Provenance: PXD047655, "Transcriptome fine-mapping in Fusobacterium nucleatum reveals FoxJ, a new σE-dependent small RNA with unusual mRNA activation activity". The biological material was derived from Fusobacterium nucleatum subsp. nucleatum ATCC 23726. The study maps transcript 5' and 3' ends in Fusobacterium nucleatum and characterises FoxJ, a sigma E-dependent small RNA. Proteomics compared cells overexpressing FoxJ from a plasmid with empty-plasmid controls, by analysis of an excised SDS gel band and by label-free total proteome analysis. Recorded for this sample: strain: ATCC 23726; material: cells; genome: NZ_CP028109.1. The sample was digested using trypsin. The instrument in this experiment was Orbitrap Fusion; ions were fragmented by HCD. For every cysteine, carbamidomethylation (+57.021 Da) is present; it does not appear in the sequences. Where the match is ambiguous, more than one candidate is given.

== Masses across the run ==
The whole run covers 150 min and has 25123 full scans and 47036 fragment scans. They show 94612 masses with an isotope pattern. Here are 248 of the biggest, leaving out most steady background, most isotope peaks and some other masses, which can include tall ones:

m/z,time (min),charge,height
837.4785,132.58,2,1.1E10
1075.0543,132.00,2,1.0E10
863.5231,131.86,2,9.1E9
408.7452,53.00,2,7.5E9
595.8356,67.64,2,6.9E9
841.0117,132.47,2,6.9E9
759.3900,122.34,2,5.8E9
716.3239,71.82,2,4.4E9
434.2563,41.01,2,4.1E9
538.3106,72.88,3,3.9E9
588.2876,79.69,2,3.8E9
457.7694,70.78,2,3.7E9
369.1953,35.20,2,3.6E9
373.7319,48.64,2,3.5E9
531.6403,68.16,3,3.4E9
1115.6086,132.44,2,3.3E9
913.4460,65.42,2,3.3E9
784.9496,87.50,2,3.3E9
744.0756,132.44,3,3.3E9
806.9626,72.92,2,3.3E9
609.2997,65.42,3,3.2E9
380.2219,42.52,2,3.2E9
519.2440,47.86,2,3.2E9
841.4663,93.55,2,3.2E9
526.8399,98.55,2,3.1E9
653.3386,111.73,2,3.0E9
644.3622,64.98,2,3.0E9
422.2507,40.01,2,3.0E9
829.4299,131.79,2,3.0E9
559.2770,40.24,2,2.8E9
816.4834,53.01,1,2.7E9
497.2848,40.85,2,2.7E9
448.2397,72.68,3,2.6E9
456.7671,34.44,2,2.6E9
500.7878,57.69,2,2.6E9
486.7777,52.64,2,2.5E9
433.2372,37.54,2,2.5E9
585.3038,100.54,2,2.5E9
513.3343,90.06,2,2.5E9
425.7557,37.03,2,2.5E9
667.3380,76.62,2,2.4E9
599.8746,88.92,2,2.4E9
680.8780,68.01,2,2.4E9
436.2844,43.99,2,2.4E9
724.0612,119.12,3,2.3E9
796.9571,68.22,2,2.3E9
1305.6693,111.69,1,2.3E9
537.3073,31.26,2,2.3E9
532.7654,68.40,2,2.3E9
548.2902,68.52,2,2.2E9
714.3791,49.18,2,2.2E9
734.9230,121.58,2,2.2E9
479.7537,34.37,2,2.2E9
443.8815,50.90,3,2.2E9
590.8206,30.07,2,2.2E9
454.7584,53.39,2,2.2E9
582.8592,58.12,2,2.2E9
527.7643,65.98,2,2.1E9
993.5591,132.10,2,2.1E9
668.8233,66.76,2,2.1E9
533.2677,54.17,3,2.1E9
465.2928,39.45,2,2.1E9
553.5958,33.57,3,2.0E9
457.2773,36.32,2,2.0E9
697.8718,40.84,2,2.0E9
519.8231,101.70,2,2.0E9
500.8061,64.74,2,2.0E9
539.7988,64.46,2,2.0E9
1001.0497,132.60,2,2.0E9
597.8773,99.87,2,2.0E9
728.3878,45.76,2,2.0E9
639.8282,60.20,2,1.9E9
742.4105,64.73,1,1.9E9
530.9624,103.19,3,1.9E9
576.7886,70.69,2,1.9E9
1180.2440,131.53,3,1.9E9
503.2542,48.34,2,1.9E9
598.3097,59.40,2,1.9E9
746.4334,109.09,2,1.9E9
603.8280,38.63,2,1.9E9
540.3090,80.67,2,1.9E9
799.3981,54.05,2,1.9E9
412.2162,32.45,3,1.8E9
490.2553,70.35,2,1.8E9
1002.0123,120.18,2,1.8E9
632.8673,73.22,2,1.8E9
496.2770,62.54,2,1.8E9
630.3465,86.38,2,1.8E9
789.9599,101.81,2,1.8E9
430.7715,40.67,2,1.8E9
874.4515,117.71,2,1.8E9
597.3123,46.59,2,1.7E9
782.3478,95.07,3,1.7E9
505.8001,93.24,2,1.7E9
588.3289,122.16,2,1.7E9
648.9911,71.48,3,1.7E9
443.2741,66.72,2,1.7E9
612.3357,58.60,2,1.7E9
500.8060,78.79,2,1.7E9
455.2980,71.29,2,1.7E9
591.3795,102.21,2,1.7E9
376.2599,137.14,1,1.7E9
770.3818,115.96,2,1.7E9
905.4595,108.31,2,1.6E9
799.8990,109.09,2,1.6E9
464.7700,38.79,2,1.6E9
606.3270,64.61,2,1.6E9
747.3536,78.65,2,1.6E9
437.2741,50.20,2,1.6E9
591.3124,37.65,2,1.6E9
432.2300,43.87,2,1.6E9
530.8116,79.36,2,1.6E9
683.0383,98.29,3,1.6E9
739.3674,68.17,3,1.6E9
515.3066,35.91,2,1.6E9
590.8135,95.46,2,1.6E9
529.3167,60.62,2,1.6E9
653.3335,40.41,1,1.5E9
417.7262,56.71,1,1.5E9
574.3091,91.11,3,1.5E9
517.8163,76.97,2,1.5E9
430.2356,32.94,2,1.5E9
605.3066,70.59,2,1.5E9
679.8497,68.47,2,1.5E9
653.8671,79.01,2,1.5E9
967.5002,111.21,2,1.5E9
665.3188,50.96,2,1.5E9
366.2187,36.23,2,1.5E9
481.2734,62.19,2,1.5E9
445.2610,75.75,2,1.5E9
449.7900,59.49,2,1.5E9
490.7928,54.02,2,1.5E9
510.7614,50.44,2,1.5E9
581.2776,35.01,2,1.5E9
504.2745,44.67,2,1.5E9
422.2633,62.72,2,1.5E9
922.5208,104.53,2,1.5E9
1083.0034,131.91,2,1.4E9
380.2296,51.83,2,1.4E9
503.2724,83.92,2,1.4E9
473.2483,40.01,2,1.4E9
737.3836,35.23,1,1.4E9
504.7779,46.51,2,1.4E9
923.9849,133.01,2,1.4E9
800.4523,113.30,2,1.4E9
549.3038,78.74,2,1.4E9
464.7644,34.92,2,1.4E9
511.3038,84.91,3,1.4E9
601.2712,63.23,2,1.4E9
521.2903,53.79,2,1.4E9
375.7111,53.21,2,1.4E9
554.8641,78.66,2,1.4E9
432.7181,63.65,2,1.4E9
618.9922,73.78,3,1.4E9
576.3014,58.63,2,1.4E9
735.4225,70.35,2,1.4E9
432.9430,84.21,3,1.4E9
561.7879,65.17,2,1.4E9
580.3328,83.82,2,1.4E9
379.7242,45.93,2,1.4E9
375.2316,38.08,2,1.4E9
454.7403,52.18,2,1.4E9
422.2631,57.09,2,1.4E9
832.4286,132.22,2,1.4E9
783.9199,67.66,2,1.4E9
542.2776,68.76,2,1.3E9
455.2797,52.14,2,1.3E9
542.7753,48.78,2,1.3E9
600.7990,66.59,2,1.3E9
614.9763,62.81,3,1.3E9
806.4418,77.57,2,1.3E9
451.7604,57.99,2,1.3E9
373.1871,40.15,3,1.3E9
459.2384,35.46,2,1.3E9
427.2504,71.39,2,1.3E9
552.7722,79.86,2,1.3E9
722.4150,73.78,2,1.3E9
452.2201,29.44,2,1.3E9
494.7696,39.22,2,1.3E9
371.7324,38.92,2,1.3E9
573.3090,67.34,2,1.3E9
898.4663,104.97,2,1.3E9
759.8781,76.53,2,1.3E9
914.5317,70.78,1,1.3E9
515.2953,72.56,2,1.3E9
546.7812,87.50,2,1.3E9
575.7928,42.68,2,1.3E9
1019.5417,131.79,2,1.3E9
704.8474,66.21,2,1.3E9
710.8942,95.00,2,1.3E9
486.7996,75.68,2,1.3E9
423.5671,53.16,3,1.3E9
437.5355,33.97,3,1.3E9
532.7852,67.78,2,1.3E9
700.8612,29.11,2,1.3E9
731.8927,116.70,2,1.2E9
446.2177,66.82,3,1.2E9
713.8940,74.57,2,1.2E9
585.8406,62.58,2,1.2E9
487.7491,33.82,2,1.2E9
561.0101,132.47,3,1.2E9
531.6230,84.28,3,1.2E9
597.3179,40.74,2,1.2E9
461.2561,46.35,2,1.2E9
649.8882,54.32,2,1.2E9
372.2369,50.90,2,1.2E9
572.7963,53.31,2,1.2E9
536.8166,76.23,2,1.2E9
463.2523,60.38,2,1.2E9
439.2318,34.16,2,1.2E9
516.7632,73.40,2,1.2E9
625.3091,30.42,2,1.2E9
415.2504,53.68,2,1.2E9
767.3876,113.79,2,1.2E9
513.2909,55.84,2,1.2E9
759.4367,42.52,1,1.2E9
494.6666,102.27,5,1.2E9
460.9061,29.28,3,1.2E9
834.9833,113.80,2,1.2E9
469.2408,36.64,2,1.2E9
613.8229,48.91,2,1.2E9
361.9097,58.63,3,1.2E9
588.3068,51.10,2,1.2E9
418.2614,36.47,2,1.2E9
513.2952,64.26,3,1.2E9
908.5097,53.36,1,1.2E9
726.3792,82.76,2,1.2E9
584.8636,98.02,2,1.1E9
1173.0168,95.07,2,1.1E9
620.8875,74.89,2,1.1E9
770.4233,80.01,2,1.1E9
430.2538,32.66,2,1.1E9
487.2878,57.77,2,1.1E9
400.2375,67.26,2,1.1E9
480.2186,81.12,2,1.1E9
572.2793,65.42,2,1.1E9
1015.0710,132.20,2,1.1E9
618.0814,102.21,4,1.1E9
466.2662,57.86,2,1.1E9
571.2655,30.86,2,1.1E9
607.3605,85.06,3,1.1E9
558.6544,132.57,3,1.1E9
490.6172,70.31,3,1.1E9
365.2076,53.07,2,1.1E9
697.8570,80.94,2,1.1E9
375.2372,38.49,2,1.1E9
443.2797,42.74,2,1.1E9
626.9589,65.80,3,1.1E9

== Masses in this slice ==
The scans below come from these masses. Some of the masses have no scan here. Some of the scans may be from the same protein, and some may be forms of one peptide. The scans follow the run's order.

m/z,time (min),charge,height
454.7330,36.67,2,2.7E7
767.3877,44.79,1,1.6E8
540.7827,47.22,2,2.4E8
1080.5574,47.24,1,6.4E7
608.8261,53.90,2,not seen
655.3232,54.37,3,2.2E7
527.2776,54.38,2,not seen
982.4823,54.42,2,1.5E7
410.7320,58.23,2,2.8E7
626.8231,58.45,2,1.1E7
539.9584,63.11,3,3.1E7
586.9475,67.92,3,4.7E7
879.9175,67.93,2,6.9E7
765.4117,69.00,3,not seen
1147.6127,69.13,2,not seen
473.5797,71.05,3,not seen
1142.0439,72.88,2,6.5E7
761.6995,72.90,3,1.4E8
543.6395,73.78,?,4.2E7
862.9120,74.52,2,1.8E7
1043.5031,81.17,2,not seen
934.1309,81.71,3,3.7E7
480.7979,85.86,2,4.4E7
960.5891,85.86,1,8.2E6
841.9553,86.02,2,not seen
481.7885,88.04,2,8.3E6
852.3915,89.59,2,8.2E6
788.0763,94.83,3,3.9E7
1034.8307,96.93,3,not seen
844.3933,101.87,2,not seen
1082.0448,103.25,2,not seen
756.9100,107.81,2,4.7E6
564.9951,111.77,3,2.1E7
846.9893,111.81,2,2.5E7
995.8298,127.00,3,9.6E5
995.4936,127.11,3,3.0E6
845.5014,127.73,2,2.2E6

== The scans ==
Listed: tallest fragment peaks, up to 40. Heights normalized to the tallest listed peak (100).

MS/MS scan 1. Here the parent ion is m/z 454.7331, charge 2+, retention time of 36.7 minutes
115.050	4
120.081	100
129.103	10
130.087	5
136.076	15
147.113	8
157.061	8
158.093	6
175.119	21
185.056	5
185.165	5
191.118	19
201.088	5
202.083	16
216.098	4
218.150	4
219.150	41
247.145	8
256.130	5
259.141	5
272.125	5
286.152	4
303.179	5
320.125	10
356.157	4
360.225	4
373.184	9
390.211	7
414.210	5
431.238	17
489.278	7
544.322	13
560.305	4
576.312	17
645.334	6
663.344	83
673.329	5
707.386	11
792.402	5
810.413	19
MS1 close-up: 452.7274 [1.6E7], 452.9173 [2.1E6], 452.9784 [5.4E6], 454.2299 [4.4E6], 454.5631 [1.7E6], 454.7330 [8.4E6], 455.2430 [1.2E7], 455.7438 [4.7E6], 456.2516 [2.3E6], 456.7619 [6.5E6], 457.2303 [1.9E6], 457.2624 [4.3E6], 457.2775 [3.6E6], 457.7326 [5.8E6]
First choice: SNYLQQR
Posterior probability: 99%
Source protein: BD-FAE-like domain-containing protein (HMPREF0397_0856, D5RCC1)
Explained peaks: y(1) at 175.119 | y(3) at 431.238 | b(2) at 202.083 | imm(Y) at 136.076 | y(4) at 544.322 | y(5) at 707.386 | y(1)-17 at 158.093 | b(2)-17 at 185.056 | y(3)-17 at 414.210 | y(2) at 303.179 | y(2)-17 at 286.152
Another precursor seems to contribute: VFSSVNTR (2+, m/z 455.24): b(2) at 247.145 | y(3) at 390.211 | y(4) at 489.278 | y(5) at 576.312 | y(6) at 663.344 | y(7) at 810.413

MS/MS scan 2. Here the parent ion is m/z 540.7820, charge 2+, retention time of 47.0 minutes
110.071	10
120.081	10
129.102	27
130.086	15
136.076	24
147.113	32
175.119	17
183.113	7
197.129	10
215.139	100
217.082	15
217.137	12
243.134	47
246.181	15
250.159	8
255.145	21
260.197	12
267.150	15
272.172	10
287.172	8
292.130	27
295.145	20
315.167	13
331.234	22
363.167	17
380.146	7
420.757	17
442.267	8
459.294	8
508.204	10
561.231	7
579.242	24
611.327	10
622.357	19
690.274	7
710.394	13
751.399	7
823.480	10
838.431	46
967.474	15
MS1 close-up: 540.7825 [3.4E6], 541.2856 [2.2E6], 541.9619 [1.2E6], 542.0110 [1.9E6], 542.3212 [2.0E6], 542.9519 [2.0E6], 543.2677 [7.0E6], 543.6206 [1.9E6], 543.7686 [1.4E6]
First choice: LESEYQAIK
Posterior probability: 99%
Source protein: Polysaccharide chain length determinant N-terminal domain-containing protein (HMPREF0397_1961, D5RFH6)
Explained peaks: a(2) at 215.139 | b(2) at 243.134 | y(7) at 838.431 | y(1) at 147.113 | y(1)-18 at 129.102 | internal YQ at 292.130 | imm(Y) at 136.076 | y(3) at 331.234 | y(5) at 622.357 | internal YQA at 363.167 | y(8) at 967.474 | internal ES at 217.082 | y(1)-17 at 130.086 | y(2) at 260.197 | internal SEYQ at 508.204 | y(4) at 459.294 | y(4)-17 at 442.267 | internal SEY at 380.146 | y(6) at 751.399

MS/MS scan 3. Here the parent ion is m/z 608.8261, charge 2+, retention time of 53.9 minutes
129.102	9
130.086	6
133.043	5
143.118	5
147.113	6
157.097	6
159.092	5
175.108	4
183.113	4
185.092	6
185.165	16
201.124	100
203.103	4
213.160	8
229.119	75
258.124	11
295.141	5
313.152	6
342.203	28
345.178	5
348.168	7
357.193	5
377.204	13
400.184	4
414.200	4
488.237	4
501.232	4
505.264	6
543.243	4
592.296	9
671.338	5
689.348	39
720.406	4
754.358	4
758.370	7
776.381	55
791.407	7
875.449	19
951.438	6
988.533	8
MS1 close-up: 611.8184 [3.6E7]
First choice: DILVSPSQTEK
Posterior probability: 99%
Source protein: BD-FAE-like domain-containing protein (HMPREF0397_0856, D5RCC1)
Explained peaks: a(2) at 201.124 | b(2) at 229.119 | y(7) at 776.381 | y(6) at 689.348 | b(3) at 342.203 | y(8) at 875.449 | internal LV-28 at 185.165 | y(3) at 377.204 | y(1)-18 at 129.102 | y(5) at 592.296 | y(9) at 988.533 | internal LV at 213.160 | y(7)-18 at 758.370 | internal PSQ at 313.152 | y(1) at 147.113 | y(1)-17 at 130.086 | internal SP at 185.092 | internal SP-28 at 157.097 | y(4) at 505.264 | internal PSQ-18 at 295.141 | y(6)^2+ at 345.178 | y(6)-18 at 671.338 | internal PSQTE at 543.243 | internal SPSQ at 400.184 | y(4)-17 at 488.237 | internal PSQT at 414.200

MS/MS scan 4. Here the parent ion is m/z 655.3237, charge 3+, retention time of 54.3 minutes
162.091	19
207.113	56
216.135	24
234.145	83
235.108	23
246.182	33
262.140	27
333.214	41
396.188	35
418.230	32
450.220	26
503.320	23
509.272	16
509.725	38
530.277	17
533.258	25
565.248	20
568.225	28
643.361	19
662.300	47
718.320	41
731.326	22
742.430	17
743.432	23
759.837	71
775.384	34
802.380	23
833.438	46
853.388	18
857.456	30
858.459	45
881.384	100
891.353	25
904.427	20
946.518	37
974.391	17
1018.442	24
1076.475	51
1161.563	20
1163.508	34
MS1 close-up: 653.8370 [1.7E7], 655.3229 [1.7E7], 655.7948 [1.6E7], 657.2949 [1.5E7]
First choice: KGCESGVYHLTNDGIVSK
Posterior probability: 90%
Source protein: dTDP-4-dehydrorhamnose reductase (rfbD, D5RFH7)
Explained peaks: b(8) at 881.384 | y(2) at 234.145 | b(14)^2+ at 759.837 | y(8) at 833.438 | b(7) at 718.320 | y(3) at 333.214 | b(9)^2+ at 509.725 | y(9) at 946.518 | b(9) at 1018.442 | y(2)-18 at 216.135 | y(5) at 503.320 | b(13)^2+ at 731.326 | a(8) at 853.388

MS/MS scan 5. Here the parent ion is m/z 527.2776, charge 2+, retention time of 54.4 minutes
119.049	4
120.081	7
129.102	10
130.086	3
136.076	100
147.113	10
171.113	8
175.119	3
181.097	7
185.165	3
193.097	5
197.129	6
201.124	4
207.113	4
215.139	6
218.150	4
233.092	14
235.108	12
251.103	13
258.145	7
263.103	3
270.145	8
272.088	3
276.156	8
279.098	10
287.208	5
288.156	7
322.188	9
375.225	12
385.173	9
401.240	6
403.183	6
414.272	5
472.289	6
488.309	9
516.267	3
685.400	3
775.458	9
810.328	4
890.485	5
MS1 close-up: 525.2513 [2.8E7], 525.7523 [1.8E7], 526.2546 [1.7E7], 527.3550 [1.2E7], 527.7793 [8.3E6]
First choice: YDSSIIVEK
Posterior probability: 99%
Source protein: Polysaccharide chain length determinant N-terminal domain-containing protein (HMPREF0397_1961, D5RFH6)
Explained peaks: imm(Y) at 136.076 | a(2) at 251.103 | y(3) at 375.225 | b(2) at 279.098 | y(1)-18 at 129.102 | y(1) at 147.113 | y(4) at 488.309 | y(7) at 775.458 | internal SSI-18 at 270.145 | y(2) at 276.156 | internal SSI at 288.156 | y(2)-18 at 258.145 | internal SSII at 401.240 | internal DSSI at 403.183 | y(8) at 890.485 | internal SI at 201.124 | y(1)-17 at 130.086

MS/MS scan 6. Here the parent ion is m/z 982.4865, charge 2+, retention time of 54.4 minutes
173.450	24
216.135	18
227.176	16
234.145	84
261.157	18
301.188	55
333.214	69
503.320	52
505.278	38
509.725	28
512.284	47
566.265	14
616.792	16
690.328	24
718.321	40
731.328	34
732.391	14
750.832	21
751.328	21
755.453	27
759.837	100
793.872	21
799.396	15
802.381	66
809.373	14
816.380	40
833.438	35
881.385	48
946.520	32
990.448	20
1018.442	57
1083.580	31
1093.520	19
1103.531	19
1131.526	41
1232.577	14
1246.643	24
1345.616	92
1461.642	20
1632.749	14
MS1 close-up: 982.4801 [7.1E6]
The same neutral mass as scan 4, in a different charge state and at about the same time. Recurring here: scan 4's b(9)^2+, b(13)^2+, b(14)^2+, y(2), y(3), y(5), y(8) and y(9).
First choice: KGCESGVYHLTNDGIVSK
Posterior probability: 99%
Source protein: dTDP-4-dehydrorhamnose reductase (rfbD, D5RFH7)
Explained peaks: b(14)^2+ at 759.837 | y(2) at 234.145 | y(3) at 333.214 | b(9) at 1018.442 | y(5) at 503.320 | b(8) at 881.385 | b(10) at 1131.526 | b(7) at 718.321 | b(15)^2+ at 816.380 | y(8) at 833.438 | b(13)^2+ at 731.328 | y(9) at 946.520 | y(10) at 1083.580 | b(9)^2+ at 509.725 | y(11) at 1246.643 | a(7) at 690.328 | b(14)-17^2+ at 751.328 | b(14)-18^2+ at 750.832 | b(13) at 1461.642 | a(9) at 990.448 | a(10) at 1103.531 | y(2)-18 at 216.135 | b(11)^2+ at 616.792 | b(11) at 1232.577 | y(7) at 732.391 | b(10)^2+ at 566.265

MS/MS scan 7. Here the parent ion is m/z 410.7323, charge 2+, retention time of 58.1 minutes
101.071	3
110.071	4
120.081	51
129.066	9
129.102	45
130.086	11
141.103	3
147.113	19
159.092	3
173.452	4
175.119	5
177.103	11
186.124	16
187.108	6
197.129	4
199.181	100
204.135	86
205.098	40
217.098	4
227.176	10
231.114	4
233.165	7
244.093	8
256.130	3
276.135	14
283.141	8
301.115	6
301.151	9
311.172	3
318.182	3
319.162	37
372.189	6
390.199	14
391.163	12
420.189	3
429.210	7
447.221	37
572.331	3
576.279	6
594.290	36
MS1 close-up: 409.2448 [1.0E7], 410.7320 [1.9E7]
First choice: LIFGAN(deam)GK
Posterior probability: 99%
Source protein: dTDP-4-dehydrorhamnose reductase (rfbD, D5RFH7)
Explained peaks: a(2) at 199.181 | y(2) at 204.135 | imm(F) at 120.081 | y(1)-18 at 129.102 | internal FG at 205.098 | y(3) at 319.162 | y(5) at 447.221 | y(6) at 594.290 | y(1) at 147.113 | y(2)-18 at 186.124 | y(4) at 390.199 | internal FGA at 276.135 | internal FGAN(deam) at 391.163 | y(1)-17 at 130.086 | internal FG-28 at 177.103 | b(2) at 227.176 | y(3)-18 at 301.151 | internal GA at 129.066 | internal GAN(deam) at 244.093 | internal GAN(deam)G at 301.115 | y(2)-17 at 187.108 | y(4)-18 at 372.189 | internal GA-28 at 101.071 | internal IFG at 318.182

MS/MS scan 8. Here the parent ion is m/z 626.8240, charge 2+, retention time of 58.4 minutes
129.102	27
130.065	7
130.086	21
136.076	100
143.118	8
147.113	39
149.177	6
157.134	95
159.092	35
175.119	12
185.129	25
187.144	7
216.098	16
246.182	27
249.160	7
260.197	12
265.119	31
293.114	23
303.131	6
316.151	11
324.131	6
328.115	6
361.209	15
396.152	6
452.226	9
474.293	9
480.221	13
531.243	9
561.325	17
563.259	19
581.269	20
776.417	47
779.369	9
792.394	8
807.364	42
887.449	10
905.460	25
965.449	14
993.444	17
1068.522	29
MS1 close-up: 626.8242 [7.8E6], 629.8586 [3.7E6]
First choice: AIYESQSLDVK
Posterior probability: 99%
Source protein: BD-FAE-like domain-containing protein (HMPREF0397_0856, D5RCC1)
Explained peaks: imm(Y) at 136.076 | a(2) at 157.134 | y(7) at 776.417 | y(1) at 147.113 | internal YE-28 at 265.119 | y(9) at 1068.522 | y(1)-18 at 129.102 | y(2) at 246.182 | b(2) at 185.129 | y(8) at 905.460 | internal YE at 293.114 | y(1)-17 at 130.086 | y(5) at 561.325 | internal SQ at 216.098 | y(3) at 361.209 | internal SLD at 316.151 | y(8)-18 at 887.449 | y(4) at 474.293 | internal SQS at 303.131

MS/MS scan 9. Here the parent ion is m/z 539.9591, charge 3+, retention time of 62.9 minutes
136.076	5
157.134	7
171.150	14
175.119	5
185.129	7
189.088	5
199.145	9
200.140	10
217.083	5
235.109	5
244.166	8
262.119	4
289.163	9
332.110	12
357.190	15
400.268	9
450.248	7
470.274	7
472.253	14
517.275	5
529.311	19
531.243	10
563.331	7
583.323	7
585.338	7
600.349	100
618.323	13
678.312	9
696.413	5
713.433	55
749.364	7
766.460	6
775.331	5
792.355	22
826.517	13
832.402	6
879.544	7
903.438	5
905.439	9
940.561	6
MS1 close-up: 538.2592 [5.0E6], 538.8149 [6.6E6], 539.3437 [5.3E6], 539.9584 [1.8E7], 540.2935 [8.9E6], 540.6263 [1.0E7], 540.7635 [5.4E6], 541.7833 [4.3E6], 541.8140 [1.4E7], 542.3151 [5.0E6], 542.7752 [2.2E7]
First choice: AKSEDFNLLAERPK
Posterior probability: 99%
Source protein: dTDP-4-dehydrorhamnose reductase (rfbD, D5RFH7)
Explained peaks: y(5) at 600.349 | y(6) at 713.433 | b(7) at 792.355 | y(4) at 529.311 | internal AER at 357.190 | y(7) at 826.517 | internal SED at 332.110 | b(5) at 531.243 | b(2) at 200.140 | y(3) at 400.268 | b(6) at 678.312 | b(8) at 905.439 | y(2) at 244.166 | internal LA at 185.129 | internal LA-28 at 157.134 | y(5)-17 at 583.323 | internal LAER at 470.274 | y(8) at 940.561 | internal SE at 217.083 | b(7)-17 at 775.331 | y(6)-17 at 696.413 | internal SE-28 at 189.088 | internal FN at 262.119

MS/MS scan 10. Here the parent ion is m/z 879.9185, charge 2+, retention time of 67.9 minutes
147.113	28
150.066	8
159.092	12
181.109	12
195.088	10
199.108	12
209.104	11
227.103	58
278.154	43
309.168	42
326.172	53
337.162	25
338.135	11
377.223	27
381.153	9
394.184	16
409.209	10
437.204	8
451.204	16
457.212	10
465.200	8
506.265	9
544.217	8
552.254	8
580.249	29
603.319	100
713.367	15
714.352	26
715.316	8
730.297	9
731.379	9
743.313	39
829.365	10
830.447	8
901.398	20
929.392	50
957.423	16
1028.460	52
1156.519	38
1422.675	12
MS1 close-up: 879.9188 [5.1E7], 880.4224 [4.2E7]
First choice: GAAHGGEYWVQPEVMK
Posterior probability: 99%
Source protein: BD-FAE-like domain-containing protein (HMPREF0397_0856, D5RCC1)
Explained peaks: y(5) at 603.319 | internal PE at 227.103 | internal PEV at 326.172 | b(10) at 1028.460 | b(9) at 929.392 | y(2) at 278.154 | a(4) at 309.168 | b(8) at 743.313 | b(11) at 1156.519 | b(7) at 580.249 | y(1) at 147.113 | y(3) at 377.223 | y(6)-17 at 714.352 | b(4) at 337.162 | a(9) at 901.398 | b(5) at 394.184 | b(6) at 451.204 | y(6)-18 at 713.367 | internal AH-28 at 181.109 | internal PE-28 at 199.108 | y(12) at 1422.675 | imm(W) at 159.092 | internal AH at 209.104 | internal PEVM at 457.212 | internal HG at 195.088 | y(6) at 731.379 | internal HGGE at 381.153 | y(4) at 506.265 | a(7) at 552.254 | b(9)^2+ at 465.200 | a(8) at 715.316 | y(7) at 830.447

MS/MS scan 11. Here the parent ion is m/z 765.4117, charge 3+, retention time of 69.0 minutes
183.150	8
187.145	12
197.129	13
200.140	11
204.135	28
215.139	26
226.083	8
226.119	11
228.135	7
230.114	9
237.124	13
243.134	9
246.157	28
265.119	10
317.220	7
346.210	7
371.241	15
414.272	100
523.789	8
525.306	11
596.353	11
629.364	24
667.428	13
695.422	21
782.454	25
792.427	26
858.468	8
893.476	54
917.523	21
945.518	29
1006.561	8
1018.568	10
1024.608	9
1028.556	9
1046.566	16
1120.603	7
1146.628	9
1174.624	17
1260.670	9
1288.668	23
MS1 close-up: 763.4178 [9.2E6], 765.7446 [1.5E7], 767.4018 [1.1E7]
First choice: LTRPQVSYTQNITYSQPLGK
Posterior probability: 99%
Source protein: BD-FAE-like domain-containing protein (HMPREF0397_0856, D5RCC1)
Explained peaks: y(4) at 414.272 | y(8) at 893.476 | b(8) at 945.518 | y(2) at 204.135 | b(2) at 215.139 | y(7) at 792.427 | b(7) at 782.454 | y(6) at 629.364 | b(11) at 1288.668 | a(8) at 917.523 | b(6) at 695.422 | b(10) at 1174.624 | b(9) at 1046.566 | b(3) at 371.241 | a(6) at 667.428 | b(2)-18 at 197.129 | internal YT-28 at 237.124 | a(2) at 187.145 | b(5) at 596.353 | y(5)-17 at 525.306 | internal PQ at 226.119 | internal QV-28 at 200.140 | a(9) at 1018.568 | internal YT at 265.119 | b(9)-18 at 1028.556 | internal TQ at 230.114 | a(10) at 1146.628 | a(11) at 1260.670 | y(9) at 1006.561 | b(9)^2+ at 523.789 | y(10) at 1120.603 | internal QV at 228.135 | y(3) at 317.220

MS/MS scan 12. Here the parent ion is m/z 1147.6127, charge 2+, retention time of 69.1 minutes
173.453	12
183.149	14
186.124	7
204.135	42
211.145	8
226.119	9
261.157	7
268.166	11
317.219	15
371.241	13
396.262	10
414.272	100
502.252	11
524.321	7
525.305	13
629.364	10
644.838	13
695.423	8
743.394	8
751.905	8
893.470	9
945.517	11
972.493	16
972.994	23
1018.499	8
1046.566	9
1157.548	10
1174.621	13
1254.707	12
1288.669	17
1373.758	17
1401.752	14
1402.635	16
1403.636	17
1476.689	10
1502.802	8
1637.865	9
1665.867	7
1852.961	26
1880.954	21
Same neutral mass as scan 11, in a different charge state and at about the same time. The peaks in common include scan 11's b(9), b(10), b(11), y(2), y(3), y(4), y(6) and y(8).
First choice: LTRPQVSYTQNITYSQPLGK
Posterior probability: 99%
Source protein: BD-FAE-like domain-containing protein (HMPREF0397_0856, D5RCC1)
Explained peaks: y(4) at 414.272 | y(2) at 204.135 | a(16) at 1852.961 | b(16) at 1880.954 | a(12) at 1373.758 | b(11) at 1288.669 | y(3) at 317.219 | internal PL-28 at 183.149 | b(12) at 1401.752 | b(10) at 1174.621 | b(3) at 371.241 | b(11)^2+ at 644.838 | y(5)-17 at 525.305 | internal PLG at 268.166 | b(8) at 945.517 | y(4)-18 at 396.262 | y(6) at 629.364 | internal PQ at 226.119 | a(14) at 1637.865 | y(8) at 893.470 | b(9) at 1046.566 | b(6) at 695.423 | internal PL at 211.145 | b(13)^2+ at 751.905 | b(13) at 1502.802 | b(13)-17^2+ at 743.394 | b(14) at 1665.867 | y(2)-18 at 186.124

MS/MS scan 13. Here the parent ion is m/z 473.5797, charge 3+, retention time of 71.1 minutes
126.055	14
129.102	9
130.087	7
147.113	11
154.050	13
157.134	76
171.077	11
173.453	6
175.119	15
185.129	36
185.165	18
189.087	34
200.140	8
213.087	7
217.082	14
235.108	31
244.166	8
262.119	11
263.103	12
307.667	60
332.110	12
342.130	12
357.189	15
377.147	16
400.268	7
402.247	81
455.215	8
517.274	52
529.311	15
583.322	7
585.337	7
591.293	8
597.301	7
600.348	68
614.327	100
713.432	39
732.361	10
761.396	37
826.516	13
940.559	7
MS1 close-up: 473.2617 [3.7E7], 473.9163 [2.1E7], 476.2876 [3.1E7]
Against scan 9, the neutral mass is about 199.14 Da lighter. The peaks in common include scan 9's y(2), y(3), y(4), y(5), y(6), y(7) and y(8). Shifted by that mass: scan 9's b(5) to 332.110 (b(3) here).
First choice: SEDFNLLAERPK
Posterior probability: 99%
Source protein: dTDP-4-dehydrorhamnose reductase (rfbD, D5RFH7)
Explained peaks: y(5) at 600.348 | y(6) at 713.432 | a(2) at 189.087 | internal DFN at 377.147 | internal AER at 357.189 | y(4) at 529.311 | b(2) at 217.082 | y(7) at 826.516 | b(3) at 332.110 | y(1) at 147.113 | y(1)-18 at 129.102 | y(2) at 244.166 | y(3) at 400.268 | y(8) at 940.559 | y(1)-17 at 130.087 | y(5)-17 at 583.322

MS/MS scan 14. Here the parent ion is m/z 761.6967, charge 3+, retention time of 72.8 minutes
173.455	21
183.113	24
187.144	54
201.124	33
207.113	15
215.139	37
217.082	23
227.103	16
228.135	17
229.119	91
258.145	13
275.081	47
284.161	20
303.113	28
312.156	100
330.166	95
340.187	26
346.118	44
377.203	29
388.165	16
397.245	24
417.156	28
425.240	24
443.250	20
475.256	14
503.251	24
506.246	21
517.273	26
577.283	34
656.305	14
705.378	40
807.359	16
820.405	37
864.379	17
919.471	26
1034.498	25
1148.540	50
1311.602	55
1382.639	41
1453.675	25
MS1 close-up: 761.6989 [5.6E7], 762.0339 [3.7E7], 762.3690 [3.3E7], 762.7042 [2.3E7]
First choice: IDTIINCAAYNDVDKAETEK
Posterior probability: 99%
Source protein: dTDP-4-dehydrorhamnose reductase (rfbD, D5RFH7)
Explained peaks: b(3)-18 at 312.156 | b(3) at 330.166 | b(2) at 229.119 | y(11) at 1311.602 | internal TI-28 at 187.144 | y(10) at 1148.540 | internal NC at 275.081 | internal NCA at 346.118 | y(12) at 1382.639 | y(6) at 705.378 | y(7) at 820.405 | internal TI at 215.139 | y(5) at 577.283 | a(2) at 201.124 | y(3) at 377.203 | internal CAA at 303.113 | internal NCAA at 417.156 | y(8) at 919.471 | y(13) at 1453.675 | y(9) at 1034.498 | b(4)-18 at 425.240 | internal DT at 217.082 | y(4) at 506.246 | b(4) at 443.250 | y(15)^2+ at 864.379 | internal IN at 228.135 | internal INC at 388.165 | y(14)^2+ at 807.359 | y(11)^2+ at 656.305 | y(2)-18 at 258.145

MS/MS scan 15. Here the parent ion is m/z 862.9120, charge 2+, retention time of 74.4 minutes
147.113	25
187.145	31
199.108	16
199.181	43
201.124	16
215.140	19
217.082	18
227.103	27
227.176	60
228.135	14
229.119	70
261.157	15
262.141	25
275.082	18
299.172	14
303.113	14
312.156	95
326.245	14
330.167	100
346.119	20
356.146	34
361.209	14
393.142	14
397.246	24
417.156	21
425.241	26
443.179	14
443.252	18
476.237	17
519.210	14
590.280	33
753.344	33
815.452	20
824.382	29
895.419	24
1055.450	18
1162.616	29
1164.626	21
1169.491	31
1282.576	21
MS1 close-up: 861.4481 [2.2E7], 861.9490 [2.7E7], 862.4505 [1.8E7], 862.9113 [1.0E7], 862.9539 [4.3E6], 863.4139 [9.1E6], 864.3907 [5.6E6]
Compared with scan 14, the neutral mass is about 558.26 Da lighter. Shared peaks include that scan's b(2), b(3) and b(4). Moved by the same mass: that scan's y(6) to 147.113 (y(1) here), y(7) to 262.141 (y(2) here), y(8) to 361.209 (y(3) here), y(9) to 476.237 (y(4) here), y(10) to 590.280 (y(5) here).
First choice: IDTIINCAAYNDVDK
Posterior probability: 99%
Source protein: dTDP-4-dehydrorhamnose reductase (rfbD, D5RFH7)
Explained peaks: b(3) at 330.167 | b(3)-18 at 312.156 | b(2) at 229.119 | internal II at 227.176 | internal II-28 at 199.181 | y(5) at 590.280 | y(6) at 753.344 | internal TI-28 at 187.145 | y(10) at 1169.491 | y(7) at 824.382 | b(4)-18 at 425.241 | y(2) at 262.141 | y(1) at 147.113 | y(8) at 895.419 | y(11) at 1282.576 | internal NCAA at 417.156 | internal NCA at 346.119 | internal TI at 215.140 | internal NC at 275.082 | internal DT at 217.082 | y(9) at 1055.450 | b(4) at 443.252 | y(4) at 476.237 | a(2) at 201.124 | internal IN at 228.135 | internal YND at 393.142 | y(3) at 361.209 | internal CAA at 303.113

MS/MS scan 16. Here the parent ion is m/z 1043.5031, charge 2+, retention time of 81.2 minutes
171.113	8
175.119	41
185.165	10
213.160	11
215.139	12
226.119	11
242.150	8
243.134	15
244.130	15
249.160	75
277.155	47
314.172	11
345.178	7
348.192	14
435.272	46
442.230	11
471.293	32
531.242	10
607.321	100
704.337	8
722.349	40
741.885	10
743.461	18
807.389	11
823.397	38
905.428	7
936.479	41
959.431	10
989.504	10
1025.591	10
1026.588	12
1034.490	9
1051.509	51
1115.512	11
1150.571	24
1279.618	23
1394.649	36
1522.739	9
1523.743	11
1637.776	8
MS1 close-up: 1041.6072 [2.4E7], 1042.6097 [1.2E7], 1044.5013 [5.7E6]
First choice: YIATDKDEVDITN(deam)GDFLR
Posterior probability: 99%
Source protein: dTDP-4-dehydrorhamnose reductase (rfbD, D5RFH7)
Explained peaks: y(5) at 607.321 | a(2) at 249.160 | y(9) at 1051.509 | b(2) at 277.155 | y(3) at 435.272 | y(8) at 936.479 | y(1) at 175.119 | y(6) at 722.349 | y(7) at 823.397 | y(12) at 1394.649 | y(10) at 1150.571 | y(11) at 1279.618 | internal DK at 244.130 | b(3) at 348.192 | internal IT at 215.139 | y(13) 13C at 1523.743 | b(7) at 807.389 | y(13) at 1522.739 | p-18^2+ at 1034.490 | y(14) at 1637.776 | y(6)-18 at 704.337 | y(16)^2+ at 905.428 | internal TDK at 345.178

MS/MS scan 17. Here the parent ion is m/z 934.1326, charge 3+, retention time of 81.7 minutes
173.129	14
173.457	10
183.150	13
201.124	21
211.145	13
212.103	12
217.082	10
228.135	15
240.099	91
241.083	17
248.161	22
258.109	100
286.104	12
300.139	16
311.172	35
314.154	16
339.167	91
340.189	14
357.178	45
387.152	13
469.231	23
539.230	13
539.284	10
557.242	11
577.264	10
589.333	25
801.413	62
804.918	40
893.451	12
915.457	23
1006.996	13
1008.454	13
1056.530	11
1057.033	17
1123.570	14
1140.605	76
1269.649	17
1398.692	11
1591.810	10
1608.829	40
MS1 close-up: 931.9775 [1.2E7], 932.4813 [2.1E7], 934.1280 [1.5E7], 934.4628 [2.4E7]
First choice: not identified
Seems to contain ions of: EQVMSIVTDSTPLEEPKNPDNNITK (3+, m/z 933.80): y(2) at 248.161 | b(2) at 258.109 | b(3) at 357.178 | y(5) at 589.333 | y(7) at 801.413 | y(8) at 915.457 | y(10) at 1140.605 | y(11) at 1269.649 | y(12) at 1398.692 | y(14) at 1608.829

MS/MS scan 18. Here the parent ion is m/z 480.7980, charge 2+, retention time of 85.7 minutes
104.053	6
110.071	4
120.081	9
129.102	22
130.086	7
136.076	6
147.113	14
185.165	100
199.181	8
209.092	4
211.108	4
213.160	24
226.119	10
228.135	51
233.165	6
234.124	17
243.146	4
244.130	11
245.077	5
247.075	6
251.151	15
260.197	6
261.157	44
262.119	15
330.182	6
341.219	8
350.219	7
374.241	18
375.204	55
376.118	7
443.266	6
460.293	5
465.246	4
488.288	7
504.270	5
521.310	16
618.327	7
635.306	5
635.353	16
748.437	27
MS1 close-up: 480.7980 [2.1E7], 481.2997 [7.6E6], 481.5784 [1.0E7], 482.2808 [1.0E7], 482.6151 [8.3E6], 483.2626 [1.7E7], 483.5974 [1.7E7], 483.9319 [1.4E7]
First choice: VIINFLNK
Posterior probability: 99%
Source protein: BD-FAE-like domain-containing protein (HMPREF0397_0856, D5RCC1)
Explained peaks: a(2) at 185.165 | internal INF at 375.204 | internal IN at 228.135 | y(2) at 261.157 | y(6) at 748.437 | b(2) at 213.160 | y(1)-18 at 129.102 | y(3) at 374.241 | internal NF-28 at 234.124 | y(5) at 635.353 | y(4) at 521.310 | internal NF at 262.119 | y(1) at 147.113 | y(2)-17 at 244.130 | imm(F) at 120.081 | internal IIN at 341.219 | y(1)-17 at 130.086 | y(5)-17 at 618.327 | internal IINF at 488.288 | y(2)-18 at 243.146

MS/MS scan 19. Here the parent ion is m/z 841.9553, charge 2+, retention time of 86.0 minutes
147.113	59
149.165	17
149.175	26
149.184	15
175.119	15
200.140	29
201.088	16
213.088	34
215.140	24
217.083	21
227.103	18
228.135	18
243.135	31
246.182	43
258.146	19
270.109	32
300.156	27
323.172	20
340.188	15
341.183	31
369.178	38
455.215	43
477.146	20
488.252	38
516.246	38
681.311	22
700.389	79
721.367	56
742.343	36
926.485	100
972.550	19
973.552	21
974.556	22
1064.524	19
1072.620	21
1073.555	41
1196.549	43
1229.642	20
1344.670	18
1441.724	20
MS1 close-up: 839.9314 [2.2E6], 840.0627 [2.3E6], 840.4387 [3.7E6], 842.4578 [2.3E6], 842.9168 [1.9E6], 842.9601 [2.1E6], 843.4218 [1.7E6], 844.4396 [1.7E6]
First choice: KIPN(deam)GVFPEPLEDVK
Posterior probability: 99%
Source protein: BD-FAE-like domain-containing protein (HMPREF0397_0856, D5RCC1)
Explained peaks: y(8) at 926.485 | y(6) at 700.389 | y(1) at 147.113 | y(13)^2+ at 721.367 | y(2) at 246.182 | internal PLED at 455.215 | y(9) at 1073.555 | internal PN(deam)GVF at 516.246 | internal PN(deam)GV at 369.178 | internal PN(deam)G at 270.109 | internal PEPLED at 681.311 | y(13) at 1441.724 | y(11) at 1229.642 | y(12) at 1344.670 | internal EPL at 340.188

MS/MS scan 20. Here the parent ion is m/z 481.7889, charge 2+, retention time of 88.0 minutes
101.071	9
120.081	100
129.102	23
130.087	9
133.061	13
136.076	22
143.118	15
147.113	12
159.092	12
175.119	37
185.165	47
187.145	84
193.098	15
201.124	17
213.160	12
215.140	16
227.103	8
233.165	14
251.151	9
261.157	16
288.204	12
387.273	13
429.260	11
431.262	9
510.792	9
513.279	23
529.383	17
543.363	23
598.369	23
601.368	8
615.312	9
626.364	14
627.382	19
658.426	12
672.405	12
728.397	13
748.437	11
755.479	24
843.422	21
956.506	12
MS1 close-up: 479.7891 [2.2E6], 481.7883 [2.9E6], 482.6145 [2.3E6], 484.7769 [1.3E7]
First choice: TLFGLGLNK
Posterior probability: 99%
Source protein: Polysaccharide chain length determinant N-terminal domain-containing protein (HMPREF0397_1961, D5RFH6)
Explained peaks: imm(F) at 120.081 | a(2) at 187.145 | y(1)-18 at 129.102 | y(2) at 261.157 | b(2) at 215.140 | y(1) at 147.113 | y(7) at 748.437 | y(1)-17 at 130.087 | y(4) at 431.262 | y(6) at 601.368

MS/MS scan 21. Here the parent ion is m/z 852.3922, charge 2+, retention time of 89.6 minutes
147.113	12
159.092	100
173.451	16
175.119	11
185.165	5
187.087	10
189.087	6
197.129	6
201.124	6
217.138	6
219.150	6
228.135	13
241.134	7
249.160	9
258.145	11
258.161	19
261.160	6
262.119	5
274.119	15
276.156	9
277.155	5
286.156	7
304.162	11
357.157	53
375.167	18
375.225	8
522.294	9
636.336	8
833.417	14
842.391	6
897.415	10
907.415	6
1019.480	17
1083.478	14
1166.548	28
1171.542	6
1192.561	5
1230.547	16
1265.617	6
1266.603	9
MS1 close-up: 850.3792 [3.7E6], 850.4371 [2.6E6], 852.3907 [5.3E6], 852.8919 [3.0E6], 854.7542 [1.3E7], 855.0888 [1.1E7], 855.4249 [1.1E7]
First choice: TSWVFGEGGM(ox)NFVEK
Posterior probability: 99%
Source protein: dTDP-4-dehydrorhamnose reductase (rfbD, D5RFH7)
Explained peaks: imm(W) at 159.092 | b(3)-18 at 357.157 | y(11)-64 at 1166.548 | internal WV-28 at 258.161 | b(3) at 375.167 | y(10)-64 at 1019.480 | y(11) at 1230.547 | internal SW at 274.119 | y(8)-64 at 833.417 | y(10) at 1083.478 | y(1) at 147.113 | y(2)-18 at 258.145 | y(8) at 897.415 | y(4) at 522.294 | y(2) at 276.156 | y(3) at 375.225 | y(5) at 636.336 | internal WV at 286.156 | y(12)-64 at 1265.617 | b(2) at 189.087 | internal NF at 262.119

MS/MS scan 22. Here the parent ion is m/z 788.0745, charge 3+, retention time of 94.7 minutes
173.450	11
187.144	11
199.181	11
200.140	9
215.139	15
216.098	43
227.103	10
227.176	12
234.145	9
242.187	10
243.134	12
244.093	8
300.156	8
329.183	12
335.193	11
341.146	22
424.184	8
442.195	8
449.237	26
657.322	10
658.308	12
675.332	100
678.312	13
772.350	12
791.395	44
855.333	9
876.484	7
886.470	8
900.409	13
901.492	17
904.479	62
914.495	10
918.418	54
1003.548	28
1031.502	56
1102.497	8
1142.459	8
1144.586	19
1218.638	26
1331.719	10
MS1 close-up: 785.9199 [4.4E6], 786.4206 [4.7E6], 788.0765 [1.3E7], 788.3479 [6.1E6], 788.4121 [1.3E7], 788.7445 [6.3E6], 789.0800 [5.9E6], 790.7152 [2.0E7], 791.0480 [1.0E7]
First choice: AKYEGELLVSQIIENPENTSK
Posterior probability: 99%
Source protein: dTDP-4-dehydrorhamnose reductase (rfbD, D5RFH7)
Explained peaks: y(6) at 675.332 | b(8) at 904.479 | y(9) at 1031.502 | y(8) at 918.418 | b(7) at 791.395 | internal SQ at 216.098 | b(9) at 1003.548 | y(4) at 449.237 | b(11) at 1218.638 | internal ENP at 341.146 | y(10) at 1144.586 | internal EL-28 at 215.139 | b(6) at 678.312 | y(8)-18 at 900.409 | internal EL at 243.134 | internal LL at 227.176 | internal SQI at 329.183 | y(6)-17 at 658.308 | y(7)-17 at 772.350 | y(3) at 335.193 | internal LL-28 at 199.181 | b(12) at 1331.719 | y(6)-18 at 657.322 | internal PE at 227.103 | b(2) at 200.140 | y(2) at 234.145 | internal EN at 244.093 | internal PENT at 442.195 | b(8)-18 at 886.470 | internal GEL at 300.156 | a(8) at 876.484

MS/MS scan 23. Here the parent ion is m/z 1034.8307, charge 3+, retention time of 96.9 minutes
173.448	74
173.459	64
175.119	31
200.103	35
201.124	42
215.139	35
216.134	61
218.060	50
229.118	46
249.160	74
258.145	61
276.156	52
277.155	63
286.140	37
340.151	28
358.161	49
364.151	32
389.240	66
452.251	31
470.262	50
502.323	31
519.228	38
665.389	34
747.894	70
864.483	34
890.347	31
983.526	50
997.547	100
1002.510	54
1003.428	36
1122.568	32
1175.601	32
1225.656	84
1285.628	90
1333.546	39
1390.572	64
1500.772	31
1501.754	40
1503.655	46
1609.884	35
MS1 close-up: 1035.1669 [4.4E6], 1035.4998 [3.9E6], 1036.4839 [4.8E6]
First choice: GCESGVYHLTNDGIVSKYEEAQYILEK
Posterior probability: 99%
Source protein: dTDP-4-dehydrorhamnose reductase (rfbD, D5RFH7)
Explained peaks: y(10) at 1285.628 | y(3) at 389.240 | b(13) at 1390.572 | y(2)-18 at 258.145 | y(2) at 276.156 | b(2) at 218.060 | b(14) at 1503.655 | b(12) at 1333.546 | internal DGI at 286.140 | b(9) at 1003.428 | y(5) at 665.389 | y(7) at 864.483 | y(9) at 1122.568 | y(20)^2+ at 1175.601 | y(12) at 1500.772 | b(8) at 890.347 | y(4) at 502.323

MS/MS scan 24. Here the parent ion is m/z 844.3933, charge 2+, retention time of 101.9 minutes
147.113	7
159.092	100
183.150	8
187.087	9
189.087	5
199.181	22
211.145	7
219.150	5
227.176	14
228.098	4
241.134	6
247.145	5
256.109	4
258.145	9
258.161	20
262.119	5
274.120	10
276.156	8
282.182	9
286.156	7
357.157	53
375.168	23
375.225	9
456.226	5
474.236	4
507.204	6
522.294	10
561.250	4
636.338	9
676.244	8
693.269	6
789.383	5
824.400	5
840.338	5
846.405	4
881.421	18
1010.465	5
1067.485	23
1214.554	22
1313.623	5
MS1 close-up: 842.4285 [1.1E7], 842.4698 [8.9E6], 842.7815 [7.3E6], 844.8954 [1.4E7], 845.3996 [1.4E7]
Compared with scan 21, this peptide measures about 16.00 Da lighter. Shared peaks include that scan's b(2), b(3), y(1), y(2), y(3), y(4) and y(5). Moved by the same mass: that scan's y(8) to 881.421, y(10) to 1067.485, y(11) to 1214.554.
First choice: TSWVFGEGGMNFVEK
Posterior probability: 99%
Source protein: dTDP-4-dehydrorhamnose reductase (rfbD, D5RFH7)
Explained peaks: imm(W) at 159.092 | b(3)-18 at 357.157 | b(3) at 375.168 | y(10) at 1067.485 | y(11) at 1214.554 | internal WV-28 at 258.161 | y(8) at 881.421 | y(4) at 522.294 | internal SW at 274.120 | y(5) at 636.338 | y(3) at 375.225 | y(2)-18 at 258.145 | y(2) at 276.156 | y(1) at 147.113 | internal WV at 286.156 | y(9) at 1010.465 | y(12) at 1313.623 | y(7) at 824.400 | b(2) at 189.087 | internal VF-28 at 219.150 | internal NF at 262.119 | b(4)-18 at 456.226 | internal VF at 247.145 | internal SW-18 at 256.109 | b(4) at 474.236

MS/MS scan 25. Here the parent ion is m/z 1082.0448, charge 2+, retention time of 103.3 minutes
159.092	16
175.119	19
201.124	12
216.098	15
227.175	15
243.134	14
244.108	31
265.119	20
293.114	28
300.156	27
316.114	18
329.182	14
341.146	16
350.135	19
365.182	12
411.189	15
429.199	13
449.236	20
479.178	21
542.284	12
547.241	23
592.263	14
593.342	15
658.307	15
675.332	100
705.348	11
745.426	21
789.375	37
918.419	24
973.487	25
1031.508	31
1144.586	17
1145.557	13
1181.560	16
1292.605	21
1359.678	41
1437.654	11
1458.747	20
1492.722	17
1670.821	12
Compared with scan 22, the neutral mass is about 199.13 Da lighter. Shared peaks include scan 22's y(4), y(6), y(8), y(9) and y(10). Shifted by that mass: scan 22's b(6) to 479.178 (b(4) here), b(7) to 592.263 (b(5) here), b(8) to 705.348 (b(6) here).
First choice: YEGELLVSQIIENPENTSK
Posterior probability: 99%
Source protein: dTDP-4-dehydrorhamnose reductase (rfbD, D5RFH7)
Explained peaks: y(6) at 675.332 | y(12) at 1359.678 | y(7) at 789.375 | y(9) at 1031.508 | b(2) at 293.114 | internal GEL at 300.156 | y(8) at 918.419 | b(4) at 479.178 | y(4) at 449.236 | a(2) at 265.119 | y(13) at 1458.747 | b(3) at 350.135 | internal EGE at 316.114 | y(10) at 1144.586 | internal ENP at 341.146 | internal LL at 227.175 | y(6)-17 at 658.307 | internal SQ at 216.098 | internal EL at 243.134 | internal SQI at 329.182 | b(5) at 592.263 | internal EGEL at 429.199 | b(6) at 705.348

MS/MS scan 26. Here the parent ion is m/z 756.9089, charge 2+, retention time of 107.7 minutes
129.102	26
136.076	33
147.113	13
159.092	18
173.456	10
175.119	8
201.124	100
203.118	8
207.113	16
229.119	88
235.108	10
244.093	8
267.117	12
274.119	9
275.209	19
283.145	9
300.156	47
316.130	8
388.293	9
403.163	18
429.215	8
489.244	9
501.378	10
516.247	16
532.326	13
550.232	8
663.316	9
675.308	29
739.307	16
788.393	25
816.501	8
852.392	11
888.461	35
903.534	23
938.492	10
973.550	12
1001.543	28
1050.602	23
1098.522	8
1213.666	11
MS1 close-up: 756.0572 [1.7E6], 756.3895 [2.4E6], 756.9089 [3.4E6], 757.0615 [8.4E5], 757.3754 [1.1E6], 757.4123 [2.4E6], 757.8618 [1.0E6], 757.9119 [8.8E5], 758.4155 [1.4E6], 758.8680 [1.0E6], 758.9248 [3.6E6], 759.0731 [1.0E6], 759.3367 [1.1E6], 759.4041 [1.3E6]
First choice: DLAYFSWELIKK
Posterior probability: 99%
Source protein: dTDP-4-dehydrorhamnose reductase (rfbD, D5RFH7)
Explained peaks: a(2) at 201.124 | b(2) at 229.119 | b(3) at 300.156 | imm(Y) at 136.076 | y(1)-18 at 129.102 | y(8) at 1050.602 | y(7) at 903.534 | y(2) at 275.209 | internal SWE at 403.163 | imm(W) at 159.092 | internal SWEL at 516.247 | internal AY-28 at 207.113 | y(1) at 147.113 | y(9) at 1213.666 | internal AY at 235.108 | y(4) at 501.378 | y(3) at 388.293 | internal SW at 274.119 | internal FSWE at 550.232 | y(6) at 816.501 | internal WE at 316.130 | internal WEL at 429.215

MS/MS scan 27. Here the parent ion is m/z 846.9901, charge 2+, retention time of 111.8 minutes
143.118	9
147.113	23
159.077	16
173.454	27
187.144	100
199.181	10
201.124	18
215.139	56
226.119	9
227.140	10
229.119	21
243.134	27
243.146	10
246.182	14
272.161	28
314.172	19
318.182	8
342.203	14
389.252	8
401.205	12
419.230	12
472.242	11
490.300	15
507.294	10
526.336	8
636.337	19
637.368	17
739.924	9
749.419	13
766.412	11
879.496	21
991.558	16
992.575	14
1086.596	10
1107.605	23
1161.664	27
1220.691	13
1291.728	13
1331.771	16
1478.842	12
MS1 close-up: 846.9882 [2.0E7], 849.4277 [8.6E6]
Against scan 20, this peptide measures about 730.40 Da heavier. Shared peaks include scan 20's b(2) and y(1). Shifted by that mass: that scan's y(2) to 991.558 (y(8) here), y(4) to 1161.664 (y(10) here), y(6) to 1331.771 (y(12) here), y(7) to 1478.842 (y(13) here).
First choice: TLFGLGLNKIENFVK
Posterior probability: 99%
Source protein: Polysaccharide chain length determinant N-terminal domain-containing protein (HMPREF0397_1961, D5RFH6)
Explained peaks: a(2) at 187.144 | b(2) at 215.139 | internal IE at 243.134 | y(10) at 1161.664 | y(1) at 147.113 | y(5) at 636.337 | y(12) at 1331.771 | y(8) at 991.558 | y(2) at 246.182 | y(6) at 749.419 | b(4) at 419.230 | y(13) at 1478.842 | internal NK at 243.146 | y(4) at 507.294 | y(13)^2+ at 739.924 | internal LFG at 318.182

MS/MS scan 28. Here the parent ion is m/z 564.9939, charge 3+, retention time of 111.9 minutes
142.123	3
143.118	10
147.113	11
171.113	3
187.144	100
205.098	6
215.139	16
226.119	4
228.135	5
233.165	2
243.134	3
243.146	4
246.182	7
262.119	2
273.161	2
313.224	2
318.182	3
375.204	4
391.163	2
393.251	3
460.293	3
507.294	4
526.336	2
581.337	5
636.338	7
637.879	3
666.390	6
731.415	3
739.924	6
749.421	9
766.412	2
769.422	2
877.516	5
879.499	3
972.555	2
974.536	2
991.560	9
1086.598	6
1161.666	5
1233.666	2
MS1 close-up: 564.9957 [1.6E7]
The same neutral mass as scan 27, at another charge and at about the same time. Recurring here: scan 27's y(1), y(2), y(4), y(5), y(6), y(8), y(10) and y(13)^2+.
First choice: TLFGLGLNKIENFVK
Posterior probability: 99%
Source protein: Polysaccharide chain length determinant N-terminal domain-containing protein (HMPREF0397_1961, D5RFH6)
Explained peaks: a(2) at 187.144 | b(2) at 215.139 | y(1) at 147.113 | internal GL-28 at 143.118 | y(6) at 749.421 | y(8) at 991.560 | y(5) at 636.338 | y(2) at 246.182 | internal FG at 205.098 | y(13)^2+ at 739.924 | y(12)^2+ at 666.390 | y(7) at 877.516 | y(10)^2+ at 581.337 | y(10) at 1161.666 | internal LN at 228.135 | y(4) at 507.294 | internal FGLG at 375.204 | internal NK at 243.146 | internal GL at 171.113 | internal IE at 243.134 | y(6)-18 at 731.415 | y(3) at 393.251 | internal LFG at 318.182 | y(11)^2+ at 637.879 | internal NF at 262.119 | y(8)-17 at 974.536 | internal ENF at 391.163

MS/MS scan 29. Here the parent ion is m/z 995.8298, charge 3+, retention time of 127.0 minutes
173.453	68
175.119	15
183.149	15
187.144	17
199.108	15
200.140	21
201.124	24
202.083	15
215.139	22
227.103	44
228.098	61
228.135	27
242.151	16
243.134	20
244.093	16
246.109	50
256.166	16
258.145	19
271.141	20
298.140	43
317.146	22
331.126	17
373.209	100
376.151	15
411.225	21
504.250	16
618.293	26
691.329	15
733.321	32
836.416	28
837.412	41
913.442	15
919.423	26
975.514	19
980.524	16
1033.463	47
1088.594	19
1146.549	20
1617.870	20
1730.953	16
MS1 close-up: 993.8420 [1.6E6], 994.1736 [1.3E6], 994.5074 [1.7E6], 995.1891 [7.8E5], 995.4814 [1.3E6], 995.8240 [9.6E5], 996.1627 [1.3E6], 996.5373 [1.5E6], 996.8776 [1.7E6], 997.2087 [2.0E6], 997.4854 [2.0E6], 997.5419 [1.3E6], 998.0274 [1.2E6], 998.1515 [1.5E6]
First choice: SSAAPEALWLNGVVLSNEINSVDNMPEK with an M+1 precursor
Posterior probability: 80%
Alternatives: SSAAPEALWLN(deam)GVVLSNEINSVDNMPEK, probability 10%
The 1 Da shift has two readings: isotope or deamidation.
Source protein: BD-FAE-like domain-containing protein (HMPREF0397_0856, D5RCC1)
Explained peaks, taking the likeliest candidate: y(3) at 373.209 | b(3)-18 at 228.098 | b(3) at 246.109 | y(9) at 1033.463 | internal PE at 227.103 | internal APE at 298.140 | y(6) at 733.321 | internal LN at 228.135 | y(5) at 618.293 | y(8) at 919.423 | internal LS at 201.124 | internal EI-28 at 215.139 | b(4) at 317.146 | internal PEAL at 411.225 | internal LN-28 at 200.140 | internal NGV at 271.141 | y(10) at 1146.549 | internal EI at 243.134 | y(2)-18 at 258.145 | internal SNE at 331.126 | y(4) at 504.250 | internal GVV at 256.166 | internal NE at 244.093 | internal SN at 202.083 | b(9) at 913.442 | internal PE-28 at 199.108

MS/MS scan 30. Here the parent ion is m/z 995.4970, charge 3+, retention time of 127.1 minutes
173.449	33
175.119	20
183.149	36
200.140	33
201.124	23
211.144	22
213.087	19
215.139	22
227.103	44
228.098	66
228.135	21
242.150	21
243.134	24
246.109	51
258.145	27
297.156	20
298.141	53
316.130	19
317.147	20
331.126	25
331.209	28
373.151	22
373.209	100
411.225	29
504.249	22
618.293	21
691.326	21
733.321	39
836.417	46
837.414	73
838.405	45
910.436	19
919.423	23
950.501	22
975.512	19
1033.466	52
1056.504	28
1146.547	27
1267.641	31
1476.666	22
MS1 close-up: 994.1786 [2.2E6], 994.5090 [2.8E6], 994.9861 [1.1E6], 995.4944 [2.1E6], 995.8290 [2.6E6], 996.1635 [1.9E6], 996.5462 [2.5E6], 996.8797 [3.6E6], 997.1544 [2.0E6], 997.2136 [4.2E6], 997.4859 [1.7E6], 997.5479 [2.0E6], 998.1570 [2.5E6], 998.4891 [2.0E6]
First choice: SSAAPEALWLNGVVLSNEINSVDNMPEK
Posterior probability: 90%
Source protein: BD-FAE-like domain-containing protein (HMPREF0397_0856, D5RCC1)
Explained peaks: y(3) at 373.209 | b(3)-18 at 228.098 | internal APE at 298.141 | y(9) at 1033.466 | b(3) at 246.109 | y(6) at 733.321 | internal PEAL at 411.225 | y(10) at 1146.547 | y(2)-18 at 258.145 | internal SNE at 331.126 | y(8) at 919.423 | y(13) at 1476.666 | y(4) at 504.249 | y(5) at 618.293 | b(4) at 317.147

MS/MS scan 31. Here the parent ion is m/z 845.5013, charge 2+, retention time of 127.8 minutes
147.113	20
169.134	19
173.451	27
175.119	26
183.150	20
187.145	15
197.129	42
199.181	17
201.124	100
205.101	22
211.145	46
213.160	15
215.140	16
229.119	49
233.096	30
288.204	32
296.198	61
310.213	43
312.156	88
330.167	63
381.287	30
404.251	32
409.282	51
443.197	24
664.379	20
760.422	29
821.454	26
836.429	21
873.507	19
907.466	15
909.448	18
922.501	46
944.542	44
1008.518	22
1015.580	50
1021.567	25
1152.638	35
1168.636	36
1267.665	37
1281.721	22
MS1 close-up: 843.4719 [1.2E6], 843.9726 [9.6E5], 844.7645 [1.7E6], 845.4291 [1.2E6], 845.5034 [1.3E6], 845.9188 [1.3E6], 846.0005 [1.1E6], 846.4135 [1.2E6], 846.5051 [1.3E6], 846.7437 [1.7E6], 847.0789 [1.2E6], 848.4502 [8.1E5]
First choice: LPVVLFVTGGGFVGSLK
Posterior probability: 99%
Source protein: BD-FAE-like domain-containing protein (HMPREF0397_0856, D5RCC1)
Explained peaks: internal PVV at 296.198 | b(4) at 409.282 | y(10) at 922.501 | b(2) at 211.145 | b(3) at 310.213 | y(12) at 1168.636 | y(4) at 404.251 | a(4) at 381.287 | y(9) at 821.454 | y(11) at 1021.567 | y(13) at 1281.721 | y(1) at 147.113 | a(2) at 183.150

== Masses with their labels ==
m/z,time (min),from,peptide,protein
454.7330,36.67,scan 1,SNYLQQR,BD-FAE-like domain-containing protein (D5RCC1)
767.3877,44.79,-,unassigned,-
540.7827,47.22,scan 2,LESEYQAIK,Polysaccharide chain length determinant N-terminal domain-containing protein (D5RFH6)
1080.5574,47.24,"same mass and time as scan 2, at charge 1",LESEYQAIK,Polysaccharide chain length determinant N-terminal domain-containing protein (D5RFH6)
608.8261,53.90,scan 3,DILVSPSQTEK,BD-FAE-like domain-containing protein (D5RCC1)
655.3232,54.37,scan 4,KGCESGVYHLTNDGIVSK,rfbD
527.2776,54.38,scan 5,YDSSIIVEK,Polysaccharide chain length determinant N-terminal domain-containing protein (D5RFH6)
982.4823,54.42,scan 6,KGCESGVYHLTNDGIVSK,rfbD
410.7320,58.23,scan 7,LIFGAN(deam)GK,rfbD
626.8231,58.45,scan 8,AIYESQSLDVK,BD-FAE-like domain-containing protein (D5RCC1)
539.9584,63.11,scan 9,AKSEDFNLLAERPK,rfbD
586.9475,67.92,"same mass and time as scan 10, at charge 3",GAAHGGEYWVQPEVMK,BD-FAE-like domain-containing protein (D5RCC1)
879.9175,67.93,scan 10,GAAHGGEYWVQPEVMK,BD-FAE-like domain-containing protein (D5RCC1)
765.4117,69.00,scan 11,LTRPQVSYTQNITYSQPLGK,BD-FAE-like domain-containing protein (D5RCC1)
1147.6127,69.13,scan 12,LTRPQVSYTQNITYSQPLGK,BD-FAE-like domain-containing protein (D5RCC1)
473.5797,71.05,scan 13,SEDFNLLAERPK,rfbD
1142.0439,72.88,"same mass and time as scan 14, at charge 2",IDTIINCAAYNDVDKAETEK,rfbD
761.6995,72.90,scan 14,IDTIINCAAYNDVDKAETEK,rfbD
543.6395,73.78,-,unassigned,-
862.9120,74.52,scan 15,IDTIINCAAYNDVDK,rfbD
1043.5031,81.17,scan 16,YIATDKDEVDITN(deam)GDFLR,rfbD
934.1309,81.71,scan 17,unassigned,-
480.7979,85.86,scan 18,VIINFLNK,BD-FAE-like domain-containing protein (D5RCC1)
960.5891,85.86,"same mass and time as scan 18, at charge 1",VIINFLNK,BD-FAE-like domain-containing protein (D5RCC1)
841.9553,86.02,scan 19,KIPN(deam)GVFPEPLEDVK,BD-FAE-like domain-containing protein (D5RCC1)
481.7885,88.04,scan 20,TLFGLGLNK,Polysaccharide chain length determinant N-terminal domain-containing protein (D5RFH6)
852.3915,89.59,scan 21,TSWVFGEGGM(ox)NFVEK,rfbD
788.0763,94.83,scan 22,AKYEGELLVSQIIENPENTSK,rfbD
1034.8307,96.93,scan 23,GCESGVYHLTNDGIVSKYEEAQYILEK,rfbD
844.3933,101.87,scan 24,TSWVFGEGGMNFVEK,rfbD
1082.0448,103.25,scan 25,YEGELLVSQIIENPENTSK,rfbD
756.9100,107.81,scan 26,DLAYFSWELIKK,rfbD
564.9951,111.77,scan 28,TLFGLGLNKIENFVK,Polysaccharide chain length determinant N-terminal domain-containing protein (D5RFH6)
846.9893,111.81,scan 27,TLFGLGLNKIENFVK,Polysaccharide chain length determinant N-terminal domain-containing protein (D5RFH6)
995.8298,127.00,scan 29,SSAAPEALWLNGVVLSNEINSVDNMPEK with an M+1 precursor (uncertain),BD-FAE-like domain-containing protein (D5RCC1)
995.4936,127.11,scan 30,SSAAPEALWLNGVVLSNEINSVDNMPEK,BD-FAE-like domain-containing protein (D5RCC1)
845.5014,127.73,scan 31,LPVVLFVTGGGFVGSLK,BD-FAE-like domain-containing protein (D5RCC1)

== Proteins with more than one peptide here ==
- Scans 1, 3, 8, 10, 11, 12, 18, 19, 29, 30 and 31: 9 peptides of BD-FAE-like domain-containing protein (HMPREF0397_0856, D5RCC1). These scans cover residues 19-49, 69-92, 109-123, 208-235, 260-270 and 289-312 of its 316 residues.
- Scans 2, 5, 20, 27 and 28: 4 peptides of Polysaccharide chain length determinant N-terminal domain-containing protein (HMPREF0397_1961, D5RFH6). These scans cover residues 258-290 of its 330 residues.
- Scans 4, 6, 7, 9, 13, 14, 15, 16, 21, 22, 23, 24, 25 and 26: 12 peptides of dTDP-4-dehydrorhamnose reductase (rfbD, D5RFH7). These scans cover residues 3-10, 26-43, 55-74, 138-158, 164-178, 204-242 and 252-265 of its 307 residues.